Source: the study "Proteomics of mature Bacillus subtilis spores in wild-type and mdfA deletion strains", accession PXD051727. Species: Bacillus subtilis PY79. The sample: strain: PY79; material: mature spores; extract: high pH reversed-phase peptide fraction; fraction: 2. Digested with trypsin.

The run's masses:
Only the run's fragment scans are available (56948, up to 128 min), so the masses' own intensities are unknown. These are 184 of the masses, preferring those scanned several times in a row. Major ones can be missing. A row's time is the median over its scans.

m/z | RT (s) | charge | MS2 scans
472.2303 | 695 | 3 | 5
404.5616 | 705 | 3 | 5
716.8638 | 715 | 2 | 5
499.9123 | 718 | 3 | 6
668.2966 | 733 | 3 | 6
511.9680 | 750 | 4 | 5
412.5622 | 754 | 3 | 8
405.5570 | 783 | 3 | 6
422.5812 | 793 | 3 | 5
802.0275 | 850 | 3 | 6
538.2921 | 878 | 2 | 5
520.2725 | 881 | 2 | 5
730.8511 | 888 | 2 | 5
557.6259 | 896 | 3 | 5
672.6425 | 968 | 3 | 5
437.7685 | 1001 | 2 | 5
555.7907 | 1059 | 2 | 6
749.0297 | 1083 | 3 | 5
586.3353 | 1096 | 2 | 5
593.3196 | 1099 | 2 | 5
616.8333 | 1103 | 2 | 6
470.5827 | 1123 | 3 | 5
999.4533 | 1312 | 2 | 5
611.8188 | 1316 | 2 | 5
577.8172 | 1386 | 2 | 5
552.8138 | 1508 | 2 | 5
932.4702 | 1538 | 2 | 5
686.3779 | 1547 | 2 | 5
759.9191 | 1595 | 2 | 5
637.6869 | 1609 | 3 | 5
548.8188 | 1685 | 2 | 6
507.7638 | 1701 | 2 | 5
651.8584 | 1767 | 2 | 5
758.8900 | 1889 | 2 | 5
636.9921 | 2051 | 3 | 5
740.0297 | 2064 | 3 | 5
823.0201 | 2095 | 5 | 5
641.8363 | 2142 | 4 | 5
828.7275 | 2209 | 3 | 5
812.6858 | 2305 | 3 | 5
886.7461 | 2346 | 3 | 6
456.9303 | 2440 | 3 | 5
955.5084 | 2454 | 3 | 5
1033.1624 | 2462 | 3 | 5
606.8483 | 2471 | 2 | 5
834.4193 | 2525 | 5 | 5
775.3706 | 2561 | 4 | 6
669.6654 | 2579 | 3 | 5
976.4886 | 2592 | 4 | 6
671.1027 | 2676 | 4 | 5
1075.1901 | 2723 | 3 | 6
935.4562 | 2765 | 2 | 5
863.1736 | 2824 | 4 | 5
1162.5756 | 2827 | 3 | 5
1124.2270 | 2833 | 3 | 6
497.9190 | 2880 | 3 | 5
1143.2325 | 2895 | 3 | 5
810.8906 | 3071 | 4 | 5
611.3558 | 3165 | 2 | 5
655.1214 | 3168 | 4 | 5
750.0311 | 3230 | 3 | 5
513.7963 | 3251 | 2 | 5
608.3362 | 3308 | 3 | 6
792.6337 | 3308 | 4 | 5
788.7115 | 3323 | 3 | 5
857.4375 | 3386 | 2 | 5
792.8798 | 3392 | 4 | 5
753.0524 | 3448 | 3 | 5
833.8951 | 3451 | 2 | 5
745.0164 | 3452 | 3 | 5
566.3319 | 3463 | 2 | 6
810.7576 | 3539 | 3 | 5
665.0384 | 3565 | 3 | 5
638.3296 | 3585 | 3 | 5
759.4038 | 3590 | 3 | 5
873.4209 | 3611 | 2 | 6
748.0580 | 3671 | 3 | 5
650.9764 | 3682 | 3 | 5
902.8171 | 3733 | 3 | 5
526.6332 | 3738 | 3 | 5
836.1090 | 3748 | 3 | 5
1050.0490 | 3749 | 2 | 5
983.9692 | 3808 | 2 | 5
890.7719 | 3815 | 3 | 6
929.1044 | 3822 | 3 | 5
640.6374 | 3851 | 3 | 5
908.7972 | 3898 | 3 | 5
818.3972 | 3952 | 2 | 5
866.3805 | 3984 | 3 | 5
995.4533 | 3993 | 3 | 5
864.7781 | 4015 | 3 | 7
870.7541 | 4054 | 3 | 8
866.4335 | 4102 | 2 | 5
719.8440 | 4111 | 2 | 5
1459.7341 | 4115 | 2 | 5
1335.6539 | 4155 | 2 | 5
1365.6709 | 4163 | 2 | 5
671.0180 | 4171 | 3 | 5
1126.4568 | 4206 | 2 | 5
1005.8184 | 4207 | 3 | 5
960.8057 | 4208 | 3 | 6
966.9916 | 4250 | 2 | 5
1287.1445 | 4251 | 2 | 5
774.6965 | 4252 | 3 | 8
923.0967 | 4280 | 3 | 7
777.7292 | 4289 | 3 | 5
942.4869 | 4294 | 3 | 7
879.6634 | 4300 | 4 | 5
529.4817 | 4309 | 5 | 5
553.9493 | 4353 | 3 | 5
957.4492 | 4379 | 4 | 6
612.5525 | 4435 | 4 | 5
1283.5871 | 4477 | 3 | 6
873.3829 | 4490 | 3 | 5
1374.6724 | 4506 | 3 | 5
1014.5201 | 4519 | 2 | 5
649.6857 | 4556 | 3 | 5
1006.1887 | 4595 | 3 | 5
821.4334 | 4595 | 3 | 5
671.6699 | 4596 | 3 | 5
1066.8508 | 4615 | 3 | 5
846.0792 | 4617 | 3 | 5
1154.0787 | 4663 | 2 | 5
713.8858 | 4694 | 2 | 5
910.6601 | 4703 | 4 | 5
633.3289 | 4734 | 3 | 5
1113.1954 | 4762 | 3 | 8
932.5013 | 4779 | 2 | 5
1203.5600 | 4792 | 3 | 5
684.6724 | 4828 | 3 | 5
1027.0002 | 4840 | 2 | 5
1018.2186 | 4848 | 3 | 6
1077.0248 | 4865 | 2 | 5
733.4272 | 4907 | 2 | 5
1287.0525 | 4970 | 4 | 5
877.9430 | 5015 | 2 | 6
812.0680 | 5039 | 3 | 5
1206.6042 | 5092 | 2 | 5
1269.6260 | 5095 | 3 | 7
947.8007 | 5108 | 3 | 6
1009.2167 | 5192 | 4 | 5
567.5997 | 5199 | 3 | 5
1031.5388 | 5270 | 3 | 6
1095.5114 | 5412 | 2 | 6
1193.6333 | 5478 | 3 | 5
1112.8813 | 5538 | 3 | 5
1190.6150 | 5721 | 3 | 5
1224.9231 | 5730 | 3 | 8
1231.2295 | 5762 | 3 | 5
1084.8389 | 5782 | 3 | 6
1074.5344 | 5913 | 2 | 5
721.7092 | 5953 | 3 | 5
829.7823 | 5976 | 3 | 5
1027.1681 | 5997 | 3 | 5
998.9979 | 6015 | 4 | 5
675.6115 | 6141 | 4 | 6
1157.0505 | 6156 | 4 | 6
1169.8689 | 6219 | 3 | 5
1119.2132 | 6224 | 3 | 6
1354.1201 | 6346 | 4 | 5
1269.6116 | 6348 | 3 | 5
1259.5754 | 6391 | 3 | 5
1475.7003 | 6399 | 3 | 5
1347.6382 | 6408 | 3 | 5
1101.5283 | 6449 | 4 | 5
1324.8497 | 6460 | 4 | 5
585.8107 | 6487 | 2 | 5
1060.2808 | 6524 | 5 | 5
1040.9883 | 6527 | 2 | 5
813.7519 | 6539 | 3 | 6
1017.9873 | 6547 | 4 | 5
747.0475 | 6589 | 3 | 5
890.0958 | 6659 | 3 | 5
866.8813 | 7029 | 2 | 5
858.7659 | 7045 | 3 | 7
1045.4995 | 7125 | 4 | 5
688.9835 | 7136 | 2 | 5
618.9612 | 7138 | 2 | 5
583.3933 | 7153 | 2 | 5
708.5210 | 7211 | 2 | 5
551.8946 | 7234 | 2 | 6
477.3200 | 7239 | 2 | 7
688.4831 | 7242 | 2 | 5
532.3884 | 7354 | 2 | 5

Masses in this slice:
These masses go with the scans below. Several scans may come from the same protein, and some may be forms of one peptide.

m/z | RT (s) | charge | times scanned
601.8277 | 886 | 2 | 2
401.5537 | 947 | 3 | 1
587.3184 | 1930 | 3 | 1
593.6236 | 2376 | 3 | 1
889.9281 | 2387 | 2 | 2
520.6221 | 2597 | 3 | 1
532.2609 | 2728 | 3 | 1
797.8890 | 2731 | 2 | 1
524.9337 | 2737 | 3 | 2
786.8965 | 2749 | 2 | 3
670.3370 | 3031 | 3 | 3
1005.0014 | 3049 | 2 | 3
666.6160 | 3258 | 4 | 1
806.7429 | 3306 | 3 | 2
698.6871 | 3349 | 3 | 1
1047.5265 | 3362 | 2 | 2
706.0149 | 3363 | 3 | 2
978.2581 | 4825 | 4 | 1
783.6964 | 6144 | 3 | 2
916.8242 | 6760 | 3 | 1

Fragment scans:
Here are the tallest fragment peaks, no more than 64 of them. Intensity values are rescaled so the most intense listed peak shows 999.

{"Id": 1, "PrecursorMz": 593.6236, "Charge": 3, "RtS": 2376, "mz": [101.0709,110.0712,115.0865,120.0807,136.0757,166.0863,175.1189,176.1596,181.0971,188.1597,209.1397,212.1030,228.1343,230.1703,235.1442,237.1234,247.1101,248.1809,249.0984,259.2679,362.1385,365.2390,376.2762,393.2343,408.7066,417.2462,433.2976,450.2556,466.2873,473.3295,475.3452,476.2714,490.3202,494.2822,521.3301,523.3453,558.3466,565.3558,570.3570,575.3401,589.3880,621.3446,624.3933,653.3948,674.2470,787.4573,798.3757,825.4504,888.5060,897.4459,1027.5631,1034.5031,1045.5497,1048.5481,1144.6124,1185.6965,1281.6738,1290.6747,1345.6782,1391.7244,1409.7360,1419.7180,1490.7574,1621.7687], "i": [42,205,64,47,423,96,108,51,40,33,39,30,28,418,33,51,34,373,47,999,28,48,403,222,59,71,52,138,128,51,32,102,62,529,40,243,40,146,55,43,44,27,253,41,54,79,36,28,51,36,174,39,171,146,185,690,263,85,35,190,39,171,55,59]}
Best candidate: VM[Oxidation]DENSAQTYTFK[TMT6plex] - very strong, 99%
From: Dihydrolipoyl dehydrogenase (pdhD, P21880)
Identified fragments:
101.0709: Imm-Q
120.0807: Imm-F
136.0757: Imm-Y
230.1703: tag ion
247.1101: b2
362.1385: b3
376.2762: y1
523.3453: y2
624.3933: y3
674.2470: b6-H2O
787.4573: y4
888.5060: y5

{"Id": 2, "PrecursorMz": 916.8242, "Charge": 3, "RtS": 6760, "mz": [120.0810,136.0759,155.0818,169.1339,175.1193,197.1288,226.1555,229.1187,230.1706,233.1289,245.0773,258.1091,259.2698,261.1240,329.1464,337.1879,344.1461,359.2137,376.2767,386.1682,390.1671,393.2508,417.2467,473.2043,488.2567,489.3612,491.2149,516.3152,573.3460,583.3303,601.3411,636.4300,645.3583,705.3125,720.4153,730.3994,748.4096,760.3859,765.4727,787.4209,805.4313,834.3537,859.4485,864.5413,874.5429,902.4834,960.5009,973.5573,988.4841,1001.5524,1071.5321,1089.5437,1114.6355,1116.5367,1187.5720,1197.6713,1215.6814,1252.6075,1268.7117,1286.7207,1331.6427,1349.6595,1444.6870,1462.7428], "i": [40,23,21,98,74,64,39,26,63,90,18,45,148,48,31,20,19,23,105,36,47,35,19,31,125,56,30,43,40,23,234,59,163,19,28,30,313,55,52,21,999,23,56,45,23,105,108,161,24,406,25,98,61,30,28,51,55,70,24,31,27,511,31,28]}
Best candidate: [TMT6plex]-EEIFGPVLTAIPYETVDEVIER - very strong, 99%
From: Putative aldehyde dehydrogenase DhaS (dhaS, O34660)
Identified fragments:
120.0810: Imm-F
136.0759: Imm-Y
155.0818: internal-GP
169.1339: internal-PV-CO
175.1193: y1
197.1288: internal-PV
229.1187: internal-EV
230.1706: tag ion
233.1289: internal-PY-CO
245.0773: internal-DE
261.1240: internal-PY
344.1461: internal-VDE
359.2137: b1
390.1671: internal-PYE
417.2467: y3
488.2567: b2
491.2149: internal-PYET
516.3152: y4
573.3460: a3
583.3303: b3-H2O
601.3411: b3
645.3583: y5
705.3125: internal-PYETVD
720.4153: a4
730.3994: b4-H2O
748.4096: b4
760.3859: y6
787.4209: b5-H2O
805.4313: b5
859.4485: y7
902.4834: b6
960.5009: y8
973.5573: a7
1001.5524: b7
1071.5321: y9-H2O
1089.5437: y9
1114.6355: b8
1197.6713: b9-H2O
1215.6814: b9
1252.6075: y10
1268.7117: b10-H2O
1286.7207: b10
1331.6427: y11-H2O
1349.6595: y11
1462.7428: y12

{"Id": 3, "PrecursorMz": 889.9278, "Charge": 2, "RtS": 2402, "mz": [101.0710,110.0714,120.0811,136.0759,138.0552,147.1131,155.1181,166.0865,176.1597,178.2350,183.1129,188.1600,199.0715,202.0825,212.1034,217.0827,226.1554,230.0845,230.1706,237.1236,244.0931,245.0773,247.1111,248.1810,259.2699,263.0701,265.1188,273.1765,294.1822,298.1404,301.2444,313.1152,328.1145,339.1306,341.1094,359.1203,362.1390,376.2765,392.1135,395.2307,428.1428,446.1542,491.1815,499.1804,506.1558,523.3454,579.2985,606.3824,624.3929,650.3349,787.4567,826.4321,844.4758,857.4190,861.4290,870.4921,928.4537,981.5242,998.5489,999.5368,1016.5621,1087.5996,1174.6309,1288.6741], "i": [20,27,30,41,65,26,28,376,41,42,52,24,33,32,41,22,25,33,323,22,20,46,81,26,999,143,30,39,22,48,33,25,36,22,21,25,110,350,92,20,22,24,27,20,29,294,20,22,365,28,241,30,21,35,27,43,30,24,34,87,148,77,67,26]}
The same neutral mass as scan 1, in a different charge state and at about the same time. The peaks in common include scan 1's b2, b3, y1, y2, y3 and y4.
Best candidate: VM[Oxidation]DENSAQTYTFK[TMT6plex] - very strong, 99%
From: Dihydrolipoyl dehydrogenase (pdhD, P21880)
Identified fragments:
101.0710: Imm-Q
120.0811: Imm-F
136.0759: Imm-Y
183.1129: b2-CH4SO
230.1706: tag ion
247.1111: b2
298.1404: b3-CH4SO
341.1094: internal-DEN-H2O
359.1203: internal-DEN
362.1390: b3
376.2765: y1
392.1135: internal-M[Oxidation]DE
446.1542: internal-DENS
491.1815: b4
506.1558: internal-M[Oxidation]DEN
523.3454: y2
606.3824: y3-H2O
624.3929: y3
787.4567: y4
870.4921: y5-H2O
998.5489: y6-H2O
999.5368: y6-NH3
1016.5621: y6
1087.5996: y7
1174.6309: y8
1288.6741: y9

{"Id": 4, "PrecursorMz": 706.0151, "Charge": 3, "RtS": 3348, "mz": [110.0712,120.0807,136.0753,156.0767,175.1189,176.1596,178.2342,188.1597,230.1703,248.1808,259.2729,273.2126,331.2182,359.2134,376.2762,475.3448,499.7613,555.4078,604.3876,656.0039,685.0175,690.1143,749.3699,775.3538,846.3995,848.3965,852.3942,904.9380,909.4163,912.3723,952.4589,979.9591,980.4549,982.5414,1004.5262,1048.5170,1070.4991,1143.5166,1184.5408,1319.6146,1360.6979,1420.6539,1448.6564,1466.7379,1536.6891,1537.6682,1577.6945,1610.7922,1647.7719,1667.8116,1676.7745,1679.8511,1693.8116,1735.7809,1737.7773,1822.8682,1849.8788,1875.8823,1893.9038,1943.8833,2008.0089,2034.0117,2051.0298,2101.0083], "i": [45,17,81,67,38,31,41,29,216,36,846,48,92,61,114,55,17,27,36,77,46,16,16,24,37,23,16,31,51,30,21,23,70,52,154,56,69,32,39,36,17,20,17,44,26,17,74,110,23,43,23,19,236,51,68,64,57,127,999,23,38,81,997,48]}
Best candidate: [TMT6plex]-EM[Oxidation]GSYALDNYTEVK[TMT6plex] with a sodium ion in place of a proton (+21.982 Da); the site is not settled - weak, 40%
From: Putative aldehyde dehydrogenase DhaS (dhaS, O34660), if the peptide is right
Identified fragments:
136.0753: Imm-Y
230.1703: tag ion
331.2182: a1
359.2134: b1
376.2762: y1
475.3448: y2
604.3876: y3
749.3699: b5-CH4SO
982.5414: y6
1070.4991: b8-CH4SO
1184.5408: b9-CH4SO
1448.6564: b11-CH4SO
1466.7379: y10
1577.6945: b12-CH4SO
1610.7922: y12
1676.7745: b13-CH4SO

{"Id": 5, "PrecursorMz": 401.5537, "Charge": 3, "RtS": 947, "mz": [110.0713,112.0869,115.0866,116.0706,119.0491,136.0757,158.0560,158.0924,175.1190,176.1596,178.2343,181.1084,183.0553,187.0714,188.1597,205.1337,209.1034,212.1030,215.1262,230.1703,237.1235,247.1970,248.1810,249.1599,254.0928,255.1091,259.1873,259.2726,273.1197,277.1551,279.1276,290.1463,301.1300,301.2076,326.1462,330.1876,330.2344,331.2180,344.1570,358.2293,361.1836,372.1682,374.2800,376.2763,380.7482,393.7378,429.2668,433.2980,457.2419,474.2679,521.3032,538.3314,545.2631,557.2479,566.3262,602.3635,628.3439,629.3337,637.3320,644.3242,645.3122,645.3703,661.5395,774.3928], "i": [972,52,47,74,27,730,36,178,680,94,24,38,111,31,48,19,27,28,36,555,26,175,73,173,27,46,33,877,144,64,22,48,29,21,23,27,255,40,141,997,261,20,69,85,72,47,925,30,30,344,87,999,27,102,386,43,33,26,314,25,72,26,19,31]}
Best candidate: [TMT6plex]-QAHYIADR - very strong, 99%
From: Putative aldehyde dehydrogenase DhaS (dhaS, O34660)
Identified fragments:
110.0713: Imm-H
112.0869: Imm-R-NH3
136.0757: Imm-Y
158.0924: y1-NH3
175.1190: y1
181.1084: internal-AH-CO
187.0714: internal-AD
209.1034: internal-AH
230.1703: tag ion
249.1599: internal-YI-CO
273.1197: y2-NH3
277.1551: internal-YI
290.1463: y2
301.1300: internal-HY
330.2344: a1
344.1570: y3-NH3
358.2293: b1
361.1836: y3
372.1682: internal-AHY
429.2668: b2
457.2419: y4-NH3
474.2679: y4
538.3314: a3
566.3262: b3
637.3320: y5
774.3928: y6

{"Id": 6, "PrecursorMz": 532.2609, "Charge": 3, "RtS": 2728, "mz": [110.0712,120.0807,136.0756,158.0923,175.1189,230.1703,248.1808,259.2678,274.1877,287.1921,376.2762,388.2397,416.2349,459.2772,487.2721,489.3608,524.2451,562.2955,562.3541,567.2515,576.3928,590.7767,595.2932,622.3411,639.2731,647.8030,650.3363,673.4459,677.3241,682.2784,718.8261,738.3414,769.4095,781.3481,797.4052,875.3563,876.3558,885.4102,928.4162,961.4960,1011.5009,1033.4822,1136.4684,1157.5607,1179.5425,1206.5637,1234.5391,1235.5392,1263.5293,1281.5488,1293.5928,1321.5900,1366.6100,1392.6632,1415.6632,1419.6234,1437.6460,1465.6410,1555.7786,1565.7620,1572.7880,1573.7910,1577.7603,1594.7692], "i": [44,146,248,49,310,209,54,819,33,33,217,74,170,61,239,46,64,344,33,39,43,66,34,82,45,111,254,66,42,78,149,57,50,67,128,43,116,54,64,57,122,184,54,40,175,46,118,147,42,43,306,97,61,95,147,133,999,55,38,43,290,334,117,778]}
Best candidate: [TMT6plex]-GEAYFVDSNSVR + a sodium ion in place of a proton (+21.982 Da) (site open) - strong, 90%
From: Dihydrolipoyl dehydrogenase (pdhD, P21880)
Identified fragments:
120.0807: Imm-F
136.0756: Imm-Y
158.0923: y1-NH3
175.1189: y1
230.1703: tag ion
274.1877: y2
287.1921: b1
388.2397: a2
416.2349: b2
459.2772: a3
487.2721: b3
562.2955: y5
622.3411: a4
650.3363: b4
682.2784: y6-NH3
769.4095: a5
781.3481: y7-NH3
797.4052: b5
928.4162: y8-NH3
1033.4822: b7
1179.5425: y10
1293.5928: a10
1321.5900: b10
1594.7692: parent

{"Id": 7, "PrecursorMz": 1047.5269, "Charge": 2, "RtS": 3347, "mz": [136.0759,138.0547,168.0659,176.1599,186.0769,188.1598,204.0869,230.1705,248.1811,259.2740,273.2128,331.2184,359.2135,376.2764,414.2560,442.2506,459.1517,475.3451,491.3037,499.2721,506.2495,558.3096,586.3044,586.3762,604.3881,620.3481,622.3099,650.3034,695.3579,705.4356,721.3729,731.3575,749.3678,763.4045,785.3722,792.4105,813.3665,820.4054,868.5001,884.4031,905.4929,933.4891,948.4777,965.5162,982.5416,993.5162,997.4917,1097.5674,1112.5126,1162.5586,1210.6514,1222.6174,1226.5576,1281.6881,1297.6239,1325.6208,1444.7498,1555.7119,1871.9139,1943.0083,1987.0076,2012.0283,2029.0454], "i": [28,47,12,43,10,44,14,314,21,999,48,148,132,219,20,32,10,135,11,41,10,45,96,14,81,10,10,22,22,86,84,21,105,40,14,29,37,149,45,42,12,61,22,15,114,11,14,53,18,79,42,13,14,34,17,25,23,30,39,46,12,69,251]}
Best candidate: [TMT6plex]-EM[Oxidation]GSYALDNYTEVK[TMT6plex] - very strong, 99%
From: Putative aldehyde dehydrogenase DhaS (dhaS, O34660)
Identified fragments:
136.0759: Imm-Y
230.1705: tag ion
331.2184: a1
359.2135: b1
376.2764: y1
442.2506: b2-CH4SO
475.3451: y2
499.2721: b3-CH4SO
506.2495: b2
586.3044: b4-CH4SO
586.3762: y3-H2O
604.3881: y3
622.3099: a4
650.3034: b4
705.4356: y4
749.3678: b5-CH4SO
785.3722: a5
813.3665: b5
820.4054: b6-CH4SO
868.5001: y5
884.4031: b6
933.4891: b7-CH4SO
965.5162: y6-NH3
982.5416: y6
997.4917: b7
1097.5674: y7
1112.5126: b8
1162.5586: b9-CH4SO
1210.6514: y8
1226.5576: b9
1281.6881: y9
1325.6208: b10-CH4SO
1444.7498: y10
1555.7119: b12-CH4SO

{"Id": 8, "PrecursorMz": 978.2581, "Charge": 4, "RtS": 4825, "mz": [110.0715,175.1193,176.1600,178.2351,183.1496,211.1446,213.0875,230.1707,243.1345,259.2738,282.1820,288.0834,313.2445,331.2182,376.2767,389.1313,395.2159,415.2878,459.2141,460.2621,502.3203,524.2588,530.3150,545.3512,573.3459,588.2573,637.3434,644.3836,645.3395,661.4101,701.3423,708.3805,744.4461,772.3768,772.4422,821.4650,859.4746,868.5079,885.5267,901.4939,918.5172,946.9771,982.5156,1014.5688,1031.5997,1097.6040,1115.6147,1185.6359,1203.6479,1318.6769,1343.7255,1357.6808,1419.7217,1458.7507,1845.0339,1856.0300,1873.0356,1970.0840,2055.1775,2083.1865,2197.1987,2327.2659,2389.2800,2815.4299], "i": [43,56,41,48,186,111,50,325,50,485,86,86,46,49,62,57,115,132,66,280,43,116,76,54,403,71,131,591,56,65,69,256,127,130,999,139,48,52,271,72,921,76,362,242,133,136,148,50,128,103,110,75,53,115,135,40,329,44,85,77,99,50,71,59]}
Best candidate: [TMT6plex]-TELAQLETLDN[Deamidated]GK[TMT6plex]PINETTN[Deamidated]GDIPLAIEHM[Oxidation]R - moderate, 70%; or [TMT6plex]-TELAQLETLDN[Deamidated]GK[TMT6plex]PIN[Deamidated]ETTNGDIPLAIEHM[Oxidation]R - very weak, 25%
The fragments leave the site open.
From: Putative aldehyde dehydrogenase DhaS (dhaS, O34660)
Identified fragments, assuming the first:
110.0715: Imm-H
175.1193: y1
183.1496: internal-PI-CO
211.1446: internal-PI
230.1707: tag ion
243.1345: internal-EL
282.1820: internal-PLA
288.0834: internal-DN[Deamidated]G
331.2182: b1
389.1313: internal-TN[Deamidated]GD
395.2159: y3-CH4SO
415.2878: internal-GK[TMT6plex]
459.2141: y3
460.2621: b2
524.2588: y4-CH4SO
530.3150: internal-N[Deamidated]GK[TMT6plex]
545.3512: a3
573.3459: b3
588.2573: y4
637.3434: y5-CH4SO
644.3836: b4
645.3395: internal-DN[Deamidated]GK[TMT6plex]
701.3423: y5
708.3805: y6-CH4SO
744.4461: a5
772.3768: y6
772.4422: b5
821.4650: y7-CH4SO
885.5267: b6
918.5172: y8-CH4SO
982.5156: y8
1014.5688: b7
1031.5997: y9-CH4SO
1097.6040: b8-H2O
1115.6147: b8
1203.6479: y11-CH4SO
1318.6769: y12-CH4SO
1343.7255: b10
1419.7217: y13-CH4SO
1458.7507: b11
1845.0339: a13
1873.0356: b13
1970.0840: b14
2055.1775: a15
2083.1865: b15
2197.1987: b16
2815.4299: b22

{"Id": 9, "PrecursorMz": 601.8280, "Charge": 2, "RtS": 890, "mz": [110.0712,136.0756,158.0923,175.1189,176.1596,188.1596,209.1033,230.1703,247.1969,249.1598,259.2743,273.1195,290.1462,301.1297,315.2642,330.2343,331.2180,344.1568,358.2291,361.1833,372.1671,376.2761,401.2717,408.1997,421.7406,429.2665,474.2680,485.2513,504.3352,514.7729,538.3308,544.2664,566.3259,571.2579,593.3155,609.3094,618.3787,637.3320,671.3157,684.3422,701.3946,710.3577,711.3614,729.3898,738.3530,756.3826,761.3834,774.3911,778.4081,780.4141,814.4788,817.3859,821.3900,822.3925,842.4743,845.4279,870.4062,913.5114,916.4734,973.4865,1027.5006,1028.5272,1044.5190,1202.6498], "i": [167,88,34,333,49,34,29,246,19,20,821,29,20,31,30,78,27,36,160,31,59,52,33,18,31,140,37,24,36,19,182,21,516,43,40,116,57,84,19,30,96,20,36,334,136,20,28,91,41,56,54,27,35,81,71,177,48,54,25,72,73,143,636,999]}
Same neutral mass as scan 5, at another charge. The peaks in common include scan 5's b2, b3, y1, y2, y3, y4, y5 and y6.
Best candidate: [TMT6plex]-QAHYIADR - very strong, 99%
From: Putative aldehyde dehydrogenase DhaS (dhaS, O34660)
Identified fragments:
110.0712: Imm-H
136.0756: Imm-Y
158.0923: y1-NH3
175.1189: y1
209.1033: internal-AH
230.1703: tag ion
273.1195: y2-NH3
290.1462: y2
301.1297: internal-HY
330.2343: a1
344.1568: y3-NH3
358.2291: b1
361.1833: y3
372.1671: internal-AHY
401.2717: a2
421.7406: b5++
429.2665: b2
474.2680: y4
485.2513: internal-AHYI
514.7729: b7++
538.3308: a3
566.3259: b3
593.3155: parent-NH3++
637.3320: y5
701.3946: a4
729.3898: b4
756.3826: y6-H2O
774.3911: y6
814.4788: a5
842.4743: b5
845.4279: y7
913.5114: b6
1202.6498: parent
Apparently also in the isolation window: [TMT6plex]-TYDEM[Oxidation]HC[Carbamidomethyl]NQK[TMT6plex] [z=3] - y1 376.2761, y2 504.3352, b3 609.3094, y3 618.3787, b4 738.3530, y4 778.4081

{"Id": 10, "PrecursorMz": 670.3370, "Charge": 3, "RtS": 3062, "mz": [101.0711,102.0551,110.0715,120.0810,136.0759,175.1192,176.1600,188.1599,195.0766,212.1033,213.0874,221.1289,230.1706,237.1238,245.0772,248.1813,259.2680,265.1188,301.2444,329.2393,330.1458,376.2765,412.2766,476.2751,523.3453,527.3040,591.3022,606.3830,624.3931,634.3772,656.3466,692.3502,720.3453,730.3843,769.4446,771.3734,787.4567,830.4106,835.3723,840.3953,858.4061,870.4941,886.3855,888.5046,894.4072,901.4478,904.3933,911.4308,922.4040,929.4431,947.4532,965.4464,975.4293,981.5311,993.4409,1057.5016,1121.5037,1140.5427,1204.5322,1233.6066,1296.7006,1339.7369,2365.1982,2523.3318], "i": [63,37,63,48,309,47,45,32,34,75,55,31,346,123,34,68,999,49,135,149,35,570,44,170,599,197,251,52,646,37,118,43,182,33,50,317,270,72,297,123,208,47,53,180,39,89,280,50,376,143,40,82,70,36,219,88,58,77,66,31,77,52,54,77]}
Against scan 1, this peptide measures about 230.14 Da heavier. Shared peaks include that scan's y1, y2, y3, y4 and y5.
Best candidate: [TMT6plex]-VM[Oxidation]DEN[Deamidated]SAQTYTFK[TMT6plex] - very strong, 99%
From: Dihydrolipoyl dehydrogenase (pdhD, P21880)
Identified fragments:
101.0711: Imm-Q
102.0551: Imm-E
120.0810: Imm-F
136.0759: Imm-Y
230.1706: tag ion
237.1238: internal-TY-CO
245.0772: internal-DE
265.1188: internal-TY
301.2444: a1
329.2393: b1
376.2765: y1
412.2766: b2-CH4SO
476.2751: b2
523.3453: y2
527.3040: b3-CH4SO
591.3022: b3
606.3830: y3-H2O
624.3931: y3
656.3466: b4-CH4SO
692.3502: a4
720.3453: b4
769.4446: y4-H2O
771.3734: b5-CH4SO
787.4567: y4
835.3723: b5
858.4061: b6-CH4SO
870.4941: y5-H2O
888.5046: y5
894.4072: a6
904.3933: b6-H2O
922.4040: b6
929.4431: b7-CH4SO
965.4464: a7
975.4293: b7-H2O
993.4409: b7
1057.5016: b8-CH4SO
1121.5037: b8
1204.5322: b9-H2O

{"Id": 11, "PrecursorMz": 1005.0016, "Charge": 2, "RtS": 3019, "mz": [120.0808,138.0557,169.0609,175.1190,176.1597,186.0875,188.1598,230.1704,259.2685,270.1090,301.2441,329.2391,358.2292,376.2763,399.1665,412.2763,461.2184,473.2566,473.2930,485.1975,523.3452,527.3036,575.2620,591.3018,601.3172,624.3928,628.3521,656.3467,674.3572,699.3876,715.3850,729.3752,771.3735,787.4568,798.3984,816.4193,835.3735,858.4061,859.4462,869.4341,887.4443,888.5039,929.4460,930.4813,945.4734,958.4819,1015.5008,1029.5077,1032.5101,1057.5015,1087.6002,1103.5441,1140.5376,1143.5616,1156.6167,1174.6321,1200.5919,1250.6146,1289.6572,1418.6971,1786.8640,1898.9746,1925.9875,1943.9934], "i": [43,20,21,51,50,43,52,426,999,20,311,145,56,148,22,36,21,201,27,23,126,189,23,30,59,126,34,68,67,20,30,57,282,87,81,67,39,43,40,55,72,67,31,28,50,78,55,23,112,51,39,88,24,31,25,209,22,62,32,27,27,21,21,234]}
Same neutral mass as scan 10, in a different charge state. Recurring here: that scan's b1, b3, b5, y1, y2, y3, y4 and y5.
Best candidate: [TMT6plex]-VM[Oxidation]DEN[Deamidated]SAQTYTFK[TMT6plex] - very strong, 99%
From: Dihydrolipoyl dehydrogenase (pdhD, P21880)
Identified fragments:
120.0808: Imm-F
230.1704: tag ion
301.2441: a1
329.2391: b1
376.2763: y1
412.2763: b2-CH4SO
523.3452: y2
527.3036: b3-CH4SO
591.3018: b3
624.3928: y3
656.3467: b4-CH4SO
771.3735: b5-CH4SO
787.4568: y4
835.3735: b5
858.4061: b6-CH4SO
888.5039: y5
929.4460: b7-CH4SO
1057.5015: b8-CH4SO
1087.6002: y7
1156.6167: y8-H2O
1174.6321: y8
1289.6572: y9
1418.6971: y10

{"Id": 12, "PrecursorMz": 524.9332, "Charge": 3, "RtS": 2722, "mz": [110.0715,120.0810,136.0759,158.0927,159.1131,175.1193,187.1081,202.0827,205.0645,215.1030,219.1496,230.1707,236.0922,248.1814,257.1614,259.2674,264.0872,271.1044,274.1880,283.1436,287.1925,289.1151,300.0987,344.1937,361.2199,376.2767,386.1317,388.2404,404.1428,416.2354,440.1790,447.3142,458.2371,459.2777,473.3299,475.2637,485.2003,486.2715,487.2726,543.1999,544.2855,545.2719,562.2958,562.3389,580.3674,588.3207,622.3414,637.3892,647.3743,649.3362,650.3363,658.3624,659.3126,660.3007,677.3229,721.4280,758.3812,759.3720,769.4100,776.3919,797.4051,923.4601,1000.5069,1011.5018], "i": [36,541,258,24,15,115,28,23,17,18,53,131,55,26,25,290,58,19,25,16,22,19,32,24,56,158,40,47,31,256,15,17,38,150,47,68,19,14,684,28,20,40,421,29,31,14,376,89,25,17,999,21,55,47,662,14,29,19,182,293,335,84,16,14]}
Relative to scan 6, the neutral mass is about 21.98 Da lighter. Recurring here: that scan's b1, b2, b3, b4, b5, y1, y2 and y5. Shifted by that mass: scan 6's b7 to 1011.5018.
Best candidate: [TMT6plex]-GEAYFVDSNSVR - very strong, 99%
From: Dihydrolipoyl dehydrogenase (pdhD, P21880)
Identified fragments:
120.0810: Imm-F
136.0759: Imm-Y
158.0927: y1-NH3
159.1131: internal-SV-CO
175.1193: y1
187.1081: internal-SV
202.0827: internal-SN
215.1030: internal-VD
230.1707: tag ion
257.1614: y2-NH3
271.1044: internal-SNS-H2O
274.1880: y2
287.1925: b1
289.1151: internal-SNS
344.1937: y3-NH3
361.2199: y3
388.2404: a2
404.1428: internal-DSNS
416.2354: b2
458.2371: y4-NH3
459.2777: a3
475.2637: y4
487.2726: b3
544.2855: y5-H2O
545.2719: y5-NH3
562.2958: y5
622.3414: a4
650.3363: b4
659.3126: y6-H2O
660.3007: y6-NH3
677.3229: y6
758.3812: y7-H2O
759.3720: y7-NH3
769.4100: a5
776.3919: y7
797.4051: b5
923.4601: y8
1011.5018: b7

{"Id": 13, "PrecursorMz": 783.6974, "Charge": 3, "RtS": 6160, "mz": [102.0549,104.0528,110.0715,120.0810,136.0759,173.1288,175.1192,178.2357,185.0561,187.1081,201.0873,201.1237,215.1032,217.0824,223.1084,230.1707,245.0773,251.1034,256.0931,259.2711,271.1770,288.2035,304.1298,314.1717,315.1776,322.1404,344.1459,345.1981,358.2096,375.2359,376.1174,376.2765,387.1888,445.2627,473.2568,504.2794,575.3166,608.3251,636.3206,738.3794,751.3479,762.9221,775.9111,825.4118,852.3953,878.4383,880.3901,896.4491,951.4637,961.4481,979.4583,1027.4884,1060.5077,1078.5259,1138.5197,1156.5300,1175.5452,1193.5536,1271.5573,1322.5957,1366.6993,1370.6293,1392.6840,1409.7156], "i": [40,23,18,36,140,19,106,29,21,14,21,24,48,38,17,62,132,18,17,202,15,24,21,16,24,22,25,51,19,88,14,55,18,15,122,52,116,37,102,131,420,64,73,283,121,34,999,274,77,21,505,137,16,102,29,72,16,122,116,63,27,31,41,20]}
Best candidate: [TMT6plex]-DQYDEVVDEMASYAESLR - very strong, 99%
From: Putative aldehyde dehydrogenase DhaS (dhaS, O34660)
Identified fragments:
102.0549: Imm-E
104.0528: Imm-M
136.0759: Imm-Y
173.1288: internal-SL-CO
175.1192: y1
187.1081: internal-VD-CO
201.0873: internal-AE
201.1237: internal-SL
215.1032: internal-VD
217.0824: internal-ES
223.1084: internal-SY-CO
230.1707: tag ion
245.0773: internal-DE
251.1034: internal-SY
271.1770: y2-NH3
288.2035: y2
304.1298: internal-ASY-H2O
314.1717: internal-VVD
322.1404: internal-ASY
344.1459: internal-DEV
345.1981: b1
358.2096: y3-NH3
375.2359: y3
376.1174: internal-DEM
445.2627: a2
473.2568: b2
504.2794: y4
575.3166: y5
608.3251: a3
636.3206: b3
738.3794: y6
751.3479: b4
825.4118: y7
852.3953: a5
878.4383: y8-H2O
880.3901: b5
896.4491: y8
951.4637: a6
961.4481: b6-H2O
979.4583: b6
1027.4884: y9
1060.5077: b7-H2O
1078.5259: b7
1138.5197: y10-H2O
1156.5300: y10
1175.5452: b8-H2O
1193.5536: b8
1271.5573: y11
1322.5957: b9
1370.6293: y12

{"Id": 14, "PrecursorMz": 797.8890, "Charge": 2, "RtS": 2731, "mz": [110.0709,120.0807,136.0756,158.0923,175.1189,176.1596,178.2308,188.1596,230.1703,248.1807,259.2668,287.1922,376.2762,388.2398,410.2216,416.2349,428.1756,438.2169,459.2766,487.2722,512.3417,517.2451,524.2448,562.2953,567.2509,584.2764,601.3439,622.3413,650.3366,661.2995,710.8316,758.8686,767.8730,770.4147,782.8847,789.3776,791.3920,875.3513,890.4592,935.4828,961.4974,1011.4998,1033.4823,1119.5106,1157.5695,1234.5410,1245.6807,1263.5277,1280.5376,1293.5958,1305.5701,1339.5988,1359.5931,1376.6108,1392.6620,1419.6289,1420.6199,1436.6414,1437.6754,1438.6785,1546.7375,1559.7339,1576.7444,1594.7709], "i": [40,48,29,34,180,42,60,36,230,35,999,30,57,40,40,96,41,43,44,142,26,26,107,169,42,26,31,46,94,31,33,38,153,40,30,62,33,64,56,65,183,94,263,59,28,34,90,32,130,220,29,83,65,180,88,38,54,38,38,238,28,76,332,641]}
Best candidate: [TMT6plex]-GEAYFVDSNSVR plus a sodium ion in place of a proton (+21.982 Da), site not determined - weak, 40%
From: Dihydrolipoyl dehydrogenase (pdhD, P21880), if the peptide is right
Identified fragments:
120.0807: Imm-F
136.0756: Imm-Y
158.0923: y1-NH3
175.1189: y1
230.1703: tag ion
287.1922: b1
410.2216: a2
438.2169: b2
562.2953: y5
789.3776: parent-NH3++
1033.4823: b7
1157.5695: y10
1594.7709: parent

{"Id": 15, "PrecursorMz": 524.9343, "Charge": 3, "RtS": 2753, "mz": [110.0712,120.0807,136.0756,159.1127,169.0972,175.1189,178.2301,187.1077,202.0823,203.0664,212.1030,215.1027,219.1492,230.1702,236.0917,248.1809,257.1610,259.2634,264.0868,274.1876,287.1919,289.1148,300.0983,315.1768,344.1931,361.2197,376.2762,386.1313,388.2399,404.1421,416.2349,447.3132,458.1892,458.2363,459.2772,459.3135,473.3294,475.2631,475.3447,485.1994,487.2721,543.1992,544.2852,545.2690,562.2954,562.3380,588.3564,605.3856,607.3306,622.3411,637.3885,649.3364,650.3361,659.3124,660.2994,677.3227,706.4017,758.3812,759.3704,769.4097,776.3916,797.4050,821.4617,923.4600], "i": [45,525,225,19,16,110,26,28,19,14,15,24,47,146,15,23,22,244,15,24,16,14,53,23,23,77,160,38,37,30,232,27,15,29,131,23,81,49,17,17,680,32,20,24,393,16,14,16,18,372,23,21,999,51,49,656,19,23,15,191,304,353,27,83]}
Same precursor as scan 12. Recurring here: scan 12's y1, y2, y3, y4, y5, y6, y7 and y8.
Best candidate: [TMT6plex]-GEAYFVDSNSVR - very strong, 99%
From: Dihydrolipoyl dehydrogenase (pdhD, P21880)
Identified fragments:
120.0807: Imm-F
136.0756: Imm-Y
159.1127: internal-SV-CO
169.0972: internal-SV-H2O
175.1189: y1
187.1077: internal-SV
202.0823: internal-SN
203.0664: internal-DS
215.1027: internal-VD
230.1702: tag ion
257.1610: y2-NH3
274.1876: y2
287.1919: b1
289.1148: internal-SNS
344.1931: y3-NH3
361.2197: y3
388.2399: a2
404.1421: internal-DSNS
416.2349: b2
458.2363: y4-NH3
459.2772: a3
475.2631: y4
487.2721: b3
544.2852: y5-H2O
545.2690: y5-NH3
562.2954: y5
622.3411: a4
650.3361: b4
659.3124: y6-H2O
660.2994: y6-NH3
677.3227: y6
758.3812: y7-H2O
759.3704: y7-NH3
769.4097: a5
776.3916: y7
797.4050: b5
923.4600: y8

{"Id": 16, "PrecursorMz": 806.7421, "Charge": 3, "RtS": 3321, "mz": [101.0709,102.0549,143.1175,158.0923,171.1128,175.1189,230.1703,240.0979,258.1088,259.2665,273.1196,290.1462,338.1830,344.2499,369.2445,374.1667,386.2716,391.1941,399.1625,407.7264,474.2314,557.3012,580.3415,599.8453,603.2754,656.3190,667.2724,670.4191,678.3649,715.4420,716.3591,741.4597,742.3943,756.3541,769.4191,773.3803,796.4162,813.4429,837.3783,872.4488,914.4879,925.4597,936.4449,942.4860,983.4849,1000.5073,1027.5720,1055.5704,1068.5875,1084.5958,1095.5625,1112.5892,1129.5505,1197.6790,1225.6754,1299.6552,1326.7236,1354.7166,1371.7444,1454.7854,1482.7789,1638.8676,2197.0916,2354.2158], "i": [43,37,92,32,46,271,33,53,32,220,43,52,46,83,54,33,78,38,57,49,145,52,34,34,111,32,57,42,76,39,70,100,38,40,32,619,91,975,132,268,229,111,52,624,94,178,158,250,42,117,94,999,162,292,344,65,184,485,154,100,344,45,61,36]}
Best candidate: [TMT6plex]-RPNTDELGLEQVGIEM[Oxidation]TDR - very strong, 99%
From: Dihydrolipoyl dehydrogenase (pdhD, P21880)
Identified fragments:
101.0709: Imm-Q
102.0549: Imm-E
143.1175: internal-LG-CO
158.0923: y1-NH3
171.1128: internal-LG
175.1189: y1
230.1703: tag ion
240.0979: internal-EQ-H2O
258.1088: internal-EQ
273.1196: y2-NH3
290.1462: y2
374.1667: y3-NH3
386.2716: b1
391.1941: y3
474.2314: y4-CH4SO
580.3415: b3-NH3
603.2754: y5-CH4SO
667.2724: y5
716.3591: y6-CH4SO
773.3803: y7-CH4SO
796.4162: b5-NH3
813.4429: b5
837.3783: y7
872.4488: y8-CH4SO
914.4879: a6
925.4597: b6-NH3
936.4449: y8
942.4860: b6
1000.5073: y9-CH4SO
1027.5720: a7
1055.5704: b7
1084.5958: a8
1095.5625: b8-NH3
1112.5892: b8
1129.5505: y10-CH4SO
1197.6790: a9
1225.6754: b9
1299.6552: y12-CH4SO
1326.7236: a10
1354.7166: b10
1454.7854: a11
1482.7789: b11
1638.8676: b13

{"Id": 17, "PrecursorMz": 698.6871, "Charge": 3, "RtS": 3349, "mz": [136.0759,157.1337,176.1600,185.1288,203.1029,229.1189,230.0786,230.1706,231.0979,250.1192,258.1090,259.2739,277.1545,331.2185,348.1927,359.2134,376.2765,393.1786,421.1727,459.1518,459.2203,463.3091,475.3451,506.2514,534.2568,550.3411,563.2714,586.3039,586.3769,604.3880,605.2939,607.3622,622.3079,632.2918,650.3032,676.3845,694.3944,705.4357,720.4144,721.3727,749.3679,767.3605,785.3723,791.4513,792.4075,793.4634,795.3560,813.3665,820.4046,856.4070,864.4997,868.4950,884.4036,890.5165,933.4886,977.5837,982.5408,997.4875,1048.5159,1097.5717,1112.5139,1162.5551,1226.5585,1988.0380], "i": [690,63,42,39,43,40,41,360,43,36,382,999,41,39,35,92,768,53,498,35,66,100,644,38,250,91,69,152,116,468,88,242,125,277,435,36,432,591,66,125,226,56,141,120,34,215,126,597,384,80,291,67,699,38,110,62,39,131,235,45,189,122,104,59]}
The same neutral mass as scan 7, at another charge and at about the same time. Recurring here: that scan's b9, y1, y2, y3, y4, y5, y6 and y7.
Best candidate: [TMT6plex]-EM[Oxidation]GSYALDNYTEVK[TMT6plex] - very strong, 99%
From: Putative aldehyde dehydrogenase DhaS (dhaS, O34660)
Identified fragments:
136.0759: Imm-Y
157.1337: internal-AL-CO
185.1288: internal-AL
203.1029: internal-TE-CO
229.1189: internal-LD
230.0786: internal-DN
230.1706: tag ion
231.0979: internal-TE
331.2185: a1
348.1927: internal-YAL
359.2134: b1
376.2765: y1
475.3451: y2
506.2514: b2
563.2714: b3
586.3039: b4-CH4SO
586.3769: y3-H2O
604.3880: y3
622.3079: a4
632.2918: b4-H2O
650.3032: b4
705.4357: y4
749.3679: b5-CH4SO
785.3723: a5
795.3560: b5-H2O
813.3665: b5
820.4046: b6-CH4SO
856.4070: a6
868.4950: y5
884.4036: b6
933.4886: b7-CH4SO
982.5408: y6
997.4875: b7
1048.5159: b8-CH4SO
1097.5717: y7
1112.5139: b8
1162.5551: b9-CH4SO
1226.5585: b9

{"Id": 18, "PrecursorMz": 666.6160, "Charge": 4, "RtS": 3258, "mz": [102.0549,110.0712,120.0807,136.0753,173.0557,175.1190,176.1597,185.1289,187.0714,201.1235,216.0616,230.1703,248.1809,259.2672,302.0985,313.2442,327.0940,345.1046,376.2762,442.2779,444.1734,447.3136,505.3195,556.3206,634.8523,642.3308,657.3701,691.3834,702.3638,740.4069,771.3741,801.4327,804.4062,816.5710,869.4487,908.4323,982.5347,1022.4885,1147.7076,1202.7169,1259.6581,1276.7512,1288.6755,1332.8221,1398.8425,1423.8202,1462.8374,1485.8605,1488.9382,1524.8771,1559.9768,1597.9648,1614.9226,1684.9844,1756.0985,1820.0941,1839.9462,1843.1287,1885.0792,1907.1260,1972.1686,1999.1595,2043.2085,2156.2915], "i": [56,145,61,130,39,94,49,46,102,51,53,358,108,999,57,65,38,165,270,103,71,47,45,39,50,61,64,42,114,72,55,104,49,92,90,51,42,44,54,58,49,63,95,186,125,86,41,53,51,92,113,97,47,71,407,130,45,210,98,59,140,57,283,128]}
Best candidate: GVEERPDGVTVTFEVK[TMT6plex]GEEK[TMT6plex] - strong, 90%
From: Dihydrolipoyl dehydrogenase (pdhD, P21880)
Identified fragments:
102.0549: Imm-E
120.0807: Imm-F
230.1703: tag ion
376.2762: y1
505.3195: y2
691.3834: y4
1022.4885: b10-H2O
1147.7076: y6
1276.7512: y7
1423.8202: y8
1524.8771: y9

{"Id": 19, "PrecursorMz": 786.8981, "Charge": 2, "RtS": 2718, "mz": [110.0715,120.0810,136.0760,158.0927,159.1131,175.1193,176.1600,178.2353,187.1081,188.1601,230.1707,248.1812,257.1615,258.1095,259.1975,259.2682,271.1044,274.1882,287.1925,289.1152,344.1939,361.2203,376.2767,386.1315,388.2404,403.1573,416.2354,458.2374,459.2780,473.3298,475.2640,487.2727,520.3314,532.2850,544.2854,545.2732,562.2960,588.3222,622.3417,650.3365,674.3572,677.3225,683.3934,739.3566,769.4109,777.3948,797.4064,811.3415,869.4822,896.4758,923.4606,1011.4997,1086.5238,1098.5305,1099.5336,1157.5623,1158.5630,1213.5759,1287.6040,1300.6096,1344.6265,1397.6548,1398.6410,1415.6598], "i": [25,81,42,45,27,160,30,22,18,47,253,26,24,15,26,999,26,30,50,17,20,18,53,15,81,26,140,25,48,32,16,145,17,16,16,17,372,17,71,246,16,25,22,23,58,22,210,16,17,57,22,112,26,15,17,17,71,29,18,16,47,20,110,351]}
Same neutral mass as scan 15, in a different charge state. The peaks in common include scan 15's b5, y1, y2, y3, y4, y5, y6 and y8.
Best candidate: [TMT6plex]-GEAYFVDSNSVR - very strong, 99%
From: Dihydrolipoyl dehydrogenase (pdhD, P21880)
Identified fragments:
120.0810: Imm-F
136.0760: Imm-Y
158.0927: y1-NH3
159.1131: internal-SV-CO
175.1193: y1
187.1081: internal-SV
230.1707: tag ion
257.1615: y2-NH3
259.1975: a1
271.1044: internal-SNS-H2O
274.1882: y2
287.1925: b1
289.1152: internal-SNS
344.1939: y3-NH3
361.2203: y3
388.2404: a2
416.2354: b2
458.2374: y4-NH3
459.2780: a3
475.2640: y4
487.2727: b3
544.2854: y5-H2O
545.2732: y5-NH3
562.2960: y5
622.3417: a4
650.3365: b4
677.3225: y6
769.4109: a5
797.4064: b5
896.4758: b6
923.4606: y8
1011.4997: b7
1086.5238: y9
1098.5305: b8
1099.5336: b8 isotope
1157.5623: y10

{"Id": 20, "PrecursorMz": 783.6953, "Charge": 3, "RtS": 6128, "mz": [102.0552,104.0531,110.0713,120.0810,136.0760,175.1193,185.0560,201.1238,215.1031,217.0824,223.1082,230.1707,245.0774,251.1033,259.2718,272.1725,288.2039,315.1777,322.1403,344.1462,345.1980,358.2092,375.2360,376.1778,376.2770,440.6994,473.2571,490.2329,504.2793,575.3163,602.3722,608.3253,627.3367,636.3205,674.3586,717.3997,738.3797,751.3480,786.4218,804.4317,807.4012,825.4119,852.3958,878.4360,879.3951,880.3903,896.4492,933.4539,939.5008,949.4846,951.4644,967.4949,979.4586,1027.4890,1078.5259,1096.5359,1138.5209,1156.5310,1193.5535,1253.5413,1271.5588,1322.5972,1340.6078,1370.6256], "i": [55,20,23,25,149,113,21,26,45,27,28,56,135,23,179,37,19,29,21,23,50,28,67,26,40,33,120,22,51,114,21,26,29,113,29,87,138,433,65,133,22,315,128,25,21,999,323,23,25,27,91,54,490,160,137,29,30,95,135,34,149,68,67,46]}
The same precursor as scan 13. Recurring here: that scan's y5, y6, y7, y8, y9, y10, y11 and y12.
Best candidate: [TMT6plex]-DQYDEVVDEMASYAESLR - very strong, 99%
From: Putative aldehyde dehydrogenase DhaS (dhaS, O34660)
Identified fragments:
102.0552: Imm-E
104.0531: Imm-M
136.0760: Imm-Y
175.1193: y1
201.1238: internal-SL
215.1031: internal-VD
217.0824: internal-ES
223.1082: internal-SY-CO
230.1707: tag ion
245.0774: internal-DE
251.1033: internal-SY
288.2039: y2
322.1403: internal-ASY
344.1462: internal-DEV
345.1980: b1
358.2092: y3-NH3
375.2360: y3
473.2571: b2
504.2793: y4
575.3163: y5
608.3253: a3
636.3205: b3
738.3797: y6
751.3480: b4
807.4012: y7-H2O
825.4119: y7
852.3958: a5
878.4360: y8-H2O
880.3903: b5
896.4492: y8
951.4644: a6
979.4586: b6
1027.4890: y9
1078.5259: b7
1138.5209: y10-H2O
1156.5310: y10
1193.5535: b8
1253.5413: y11-H2O
1271.5588: y11
1322.5972: b9
1370.6256: y12

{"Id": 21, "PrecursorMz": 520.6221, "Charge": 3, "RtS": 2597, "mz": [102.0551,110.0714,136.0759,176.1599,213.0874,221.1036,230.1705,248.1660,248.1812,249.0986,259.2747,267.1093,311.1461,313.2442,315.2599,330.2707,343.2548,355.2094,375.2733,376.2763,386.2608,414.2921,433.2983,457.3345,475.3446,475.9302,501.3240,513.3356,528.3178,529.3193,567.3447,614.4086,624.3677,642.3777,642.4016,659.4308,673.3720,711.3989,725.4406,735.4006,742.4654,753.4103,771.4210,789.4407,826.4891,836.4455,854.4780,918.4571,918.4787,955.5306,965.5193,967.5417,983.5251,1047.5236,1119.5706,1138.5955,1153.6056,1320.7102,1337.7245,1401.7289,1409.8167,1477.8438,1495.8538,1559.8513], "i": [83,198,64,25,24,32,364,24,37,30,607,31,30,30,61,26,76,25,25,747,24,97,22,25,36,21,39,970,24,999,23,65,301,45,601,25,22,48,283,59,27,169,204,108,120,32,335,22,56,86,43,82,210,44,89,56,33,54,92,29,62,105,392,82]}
Best candidate: [TMT6plex]-LADLM[Oxidation]EEHK[TMT6plex] - very strong, 99%
From: Putative aldehyde dehydrogenase DhaS (dhaS, O34660)
Identified fragments:
102.0551: Imm-E
110.0714: Imm-H
230.1705: tag ion
249.0986: internal-EH-H2O
267.1093: internal-EH
315.2599: a1
343.2548: b1
376.2763: y1
414.2921: b2
501.3240: a3
513.3356: y2
529.3193: b3
614.4086: a4
624.3677: y3-H2O
642.3777: y3
642.4016: b4
725.4406: b5-CH4SO
753.4103: y4-H2O
771.4210: y4
789.4407: b5
854.4780: b6-CH4SO
918.4571: y5
918.4787: b6
967.5417: y6-CH4SO
983.5251: b7-CH4SO
1047.5236: b7
1153.6056: y8-CH4SO
1559.8513: parent

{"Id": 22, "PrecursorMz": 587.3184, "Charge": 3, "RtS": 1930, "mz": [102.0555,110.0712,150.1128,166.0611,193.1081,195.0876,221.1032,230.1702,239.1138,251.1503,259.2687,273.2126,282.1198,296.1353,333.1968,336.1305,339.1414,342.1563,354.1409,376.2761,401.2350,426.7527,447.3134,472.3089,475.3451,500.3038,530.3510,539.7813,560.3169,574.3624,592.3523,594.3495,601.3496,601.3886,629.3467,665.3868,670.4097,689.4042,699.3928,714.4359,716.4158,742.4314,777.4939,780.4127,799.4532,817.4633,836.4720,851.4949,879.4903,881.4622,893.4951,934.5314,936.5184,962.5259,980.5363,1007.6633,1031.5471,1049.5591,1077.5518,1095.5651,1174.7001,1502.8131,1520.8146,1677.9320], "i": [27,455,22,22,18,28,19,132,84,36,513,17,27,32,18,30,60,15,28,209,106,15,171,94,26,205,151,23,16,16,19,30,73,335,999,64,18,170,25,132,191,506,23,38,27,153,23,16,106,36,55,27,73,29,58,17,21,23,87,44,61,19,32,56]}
Best candidate: [TMT6plex]-GNVEIHTN[Deamidated]AM[Oxidation]AK[TMT6plex] - very strong, 99%
From: Dihydrolipoyl dehydrogenase (pdhD, P21880)
Identified fragments:
102.0555: Imm-E
110.0712: Imm-H
221.1032: internal-HT-H2O
230.1702: tag ion
239.1138: internal-HT
251.1503: internal-IH
333.1968: y4++
336.1305: internal-HTN[Deamidated]-H2O
354.1409: internal-HTN[Deamidated]
376.2761: y1
401.2350: b2
447.3134: y2
472.3089: a3
500.3038: b3
530.3510: y3-CH4SO
594.3495: y3
601.3496: a4
601.3886: y4-CH4SO
629.3467: b4
665.3868: y4
714.4359: a5
716.4158: y5-CH4SO
742.4314: b5
780.4127: y5
817.4633: y6-CH4SO
851.4949: a6
879.4903: b6
881.4622: y6
962.5259: b7-H2O
980.5363: b7
1077.5518: b8-H2O
1095.5651: b8

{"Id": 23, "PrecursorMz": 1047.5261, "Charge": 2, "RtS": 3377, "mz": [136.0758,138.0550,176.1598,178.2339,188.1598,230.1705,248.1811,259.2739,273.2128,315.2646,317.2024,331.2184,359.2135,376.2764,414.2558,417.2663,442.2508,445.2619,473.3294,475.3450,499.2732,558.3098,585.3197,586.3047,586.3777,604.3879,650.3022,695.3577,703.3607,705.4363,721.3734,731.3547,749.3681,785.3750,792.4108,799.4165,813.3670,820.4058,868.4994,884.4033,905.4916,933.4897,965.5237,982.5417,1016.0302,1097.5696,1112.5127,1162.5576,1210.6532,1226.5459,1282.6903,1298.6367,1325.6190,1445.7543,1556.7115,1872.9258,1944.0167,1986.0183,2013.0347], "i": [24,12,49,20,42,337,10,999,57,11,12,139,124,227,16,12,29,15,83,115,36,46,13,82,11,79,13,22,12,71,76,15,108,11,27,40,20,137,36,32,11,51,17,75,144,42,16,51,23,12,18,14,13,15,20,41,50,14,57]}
Same precursor as scan 7. The peaks in common include that scan's y1, y2, y3, y4, y5, y6, y7 and y8.
Best candidate: [TMT6plex]-EM[Oxidation]GSYALDNYTEVK[TMT6plex] - very strong, 99%
From: Putative aldehyde dehydrogenase DhaS (dhaS, O34660)
Identified fragments:
136.0758: Imm-Y
230.1705: tag ion
331.2184: a1
359.2135: b1
376.2764: y1
442.2508: b2-CH4SO
475.3450: y2
499.2732: b3-CH4SO
586.3047: b4-CH4SO
586.3777: y3-H2O
604.3879: y3
650.3022: b4
705.4363: y4
749.3681: b5-CH4SO
785.3750: a5
813.3670: b5
820.4058: b6-CH4SO
868.4994: y5
884.4033: b6
933.4897: b7-CH4SO
965.5237: y6-NH3
982.5417: y6
1097.5696: y7
1112.5127: b8
1162.5576: b9-CH4SO
1210.6532: y8
1325.6190: b10-CH4SO

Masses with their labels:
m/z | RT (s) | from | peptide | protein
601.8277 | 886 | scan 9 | [TMT6plex]-QAHYIADR | dhaS
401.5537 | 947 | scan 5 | [TMT6plex]-QAHYIADR | dhaS
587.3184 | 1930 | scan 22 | [TMT6plex]-GNVEIHTN[Deamidated]AM[Oxidation]AK[TMT6plex] | pdhD
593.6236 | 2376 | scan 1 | VM[Oxidation]DENSAQTYTFK[TMT6plex] | pdhD
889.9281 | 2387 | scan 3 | VM[Oxidation]DENSAQTYTFK[TMT6plex] | pdhD
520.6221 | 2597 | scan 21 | [TMT6plex]-LADLM[Oxidation]EEHK[TMT6plex] | dhaS
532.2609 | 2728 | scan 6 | [TMT6plex]-GEAYFVDSNSVR and a sodium ion in place of a proton (+21.982 Da), position not fixed by the fragments | pdhD
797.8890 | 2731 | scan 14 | [TMT6plex]-GEAYFVDSNSVR plus a sodium ion in place of a proton (+21.982 Da), site not determined (only a guess) | pdhD, if the peptide is right
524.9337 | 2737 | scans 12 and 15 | [TMT6plex]-GEAYFVDSNSVR | pdhD
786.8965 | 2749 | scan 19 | [TMT6plex]-GEAYFVDSNSVR | pdhD
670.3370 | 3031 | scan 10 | [TMT6plex]-VM[Oxidation]DEN[Deamidated]SAQTYTFK[TMT6plex] | pdhD
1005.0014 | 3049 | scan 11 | [TMT6plex]-VM[Oxidation]DEN[Deamidated]SAQTYTFK[TMT6plex] | pdhD
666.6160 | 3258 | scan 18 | GVEERPDGVTVTFEVK[TMT6plex]GEEK[TMT6plex] | pdhD
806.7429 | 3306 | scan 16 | [TMT6plex]-RPNTDELGLEQVGIEM[Oxidation]TDR | pdhD
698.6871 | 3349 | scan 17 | [TMT6plex]-EM[Oxidation]GSYALDNYTEVK[TMT6plex] | dhaS
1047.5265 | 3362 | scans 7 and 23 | [TMT6plex]-EM[Oxidation]GSYALDNYTEVK[TMT6plex] | dhaS
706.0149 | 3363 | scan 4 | [TMT6plex]-EM[Oxidation]GSYALDNYTEVK[TMT6plex] with a sodium ion in place of a proton (+21.982 Da) (unlocalised) (only a guess) | dhaS, if the peptide is right
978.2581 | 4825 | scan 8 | [TMT6plex]-TELAQLETLDN[Deamidated]GK[TMT6plex]PINETTN[Deamidated]GDIPLAIEHM[Oxidation]R (site uncertain) | dhaS
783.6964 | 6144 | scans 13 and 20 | [TMT6plex]-DQYDEVVDEMASYAESLR | dhaS
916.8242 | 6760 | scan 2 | [TMT6plex]-EEIFGPVLTAIPYETVDEVIER | dhaS

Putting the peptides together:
- Scans 1, 3, 6, 10, 11, 12, 15, 16, 18, 19 and 22: 5 peptides of Dihydrolipoyl dehydrogenase (pdhD, P21880). These scans cover residues 117-141, 231-262 and 276-294 of its 470 residues. Scan 14 may belong here too.
- Scans 2, 5, 7, 8, 9, 13, 17, 20, 21 and 23: 6 peptides of Putative aldehyde dehydrogenase DhaS (dhaS, O34660). These scans cover residues 90-129, 311-328, 396-417, 436-443 and 474-487 of its 495 residues. Scan 4 may belong here too.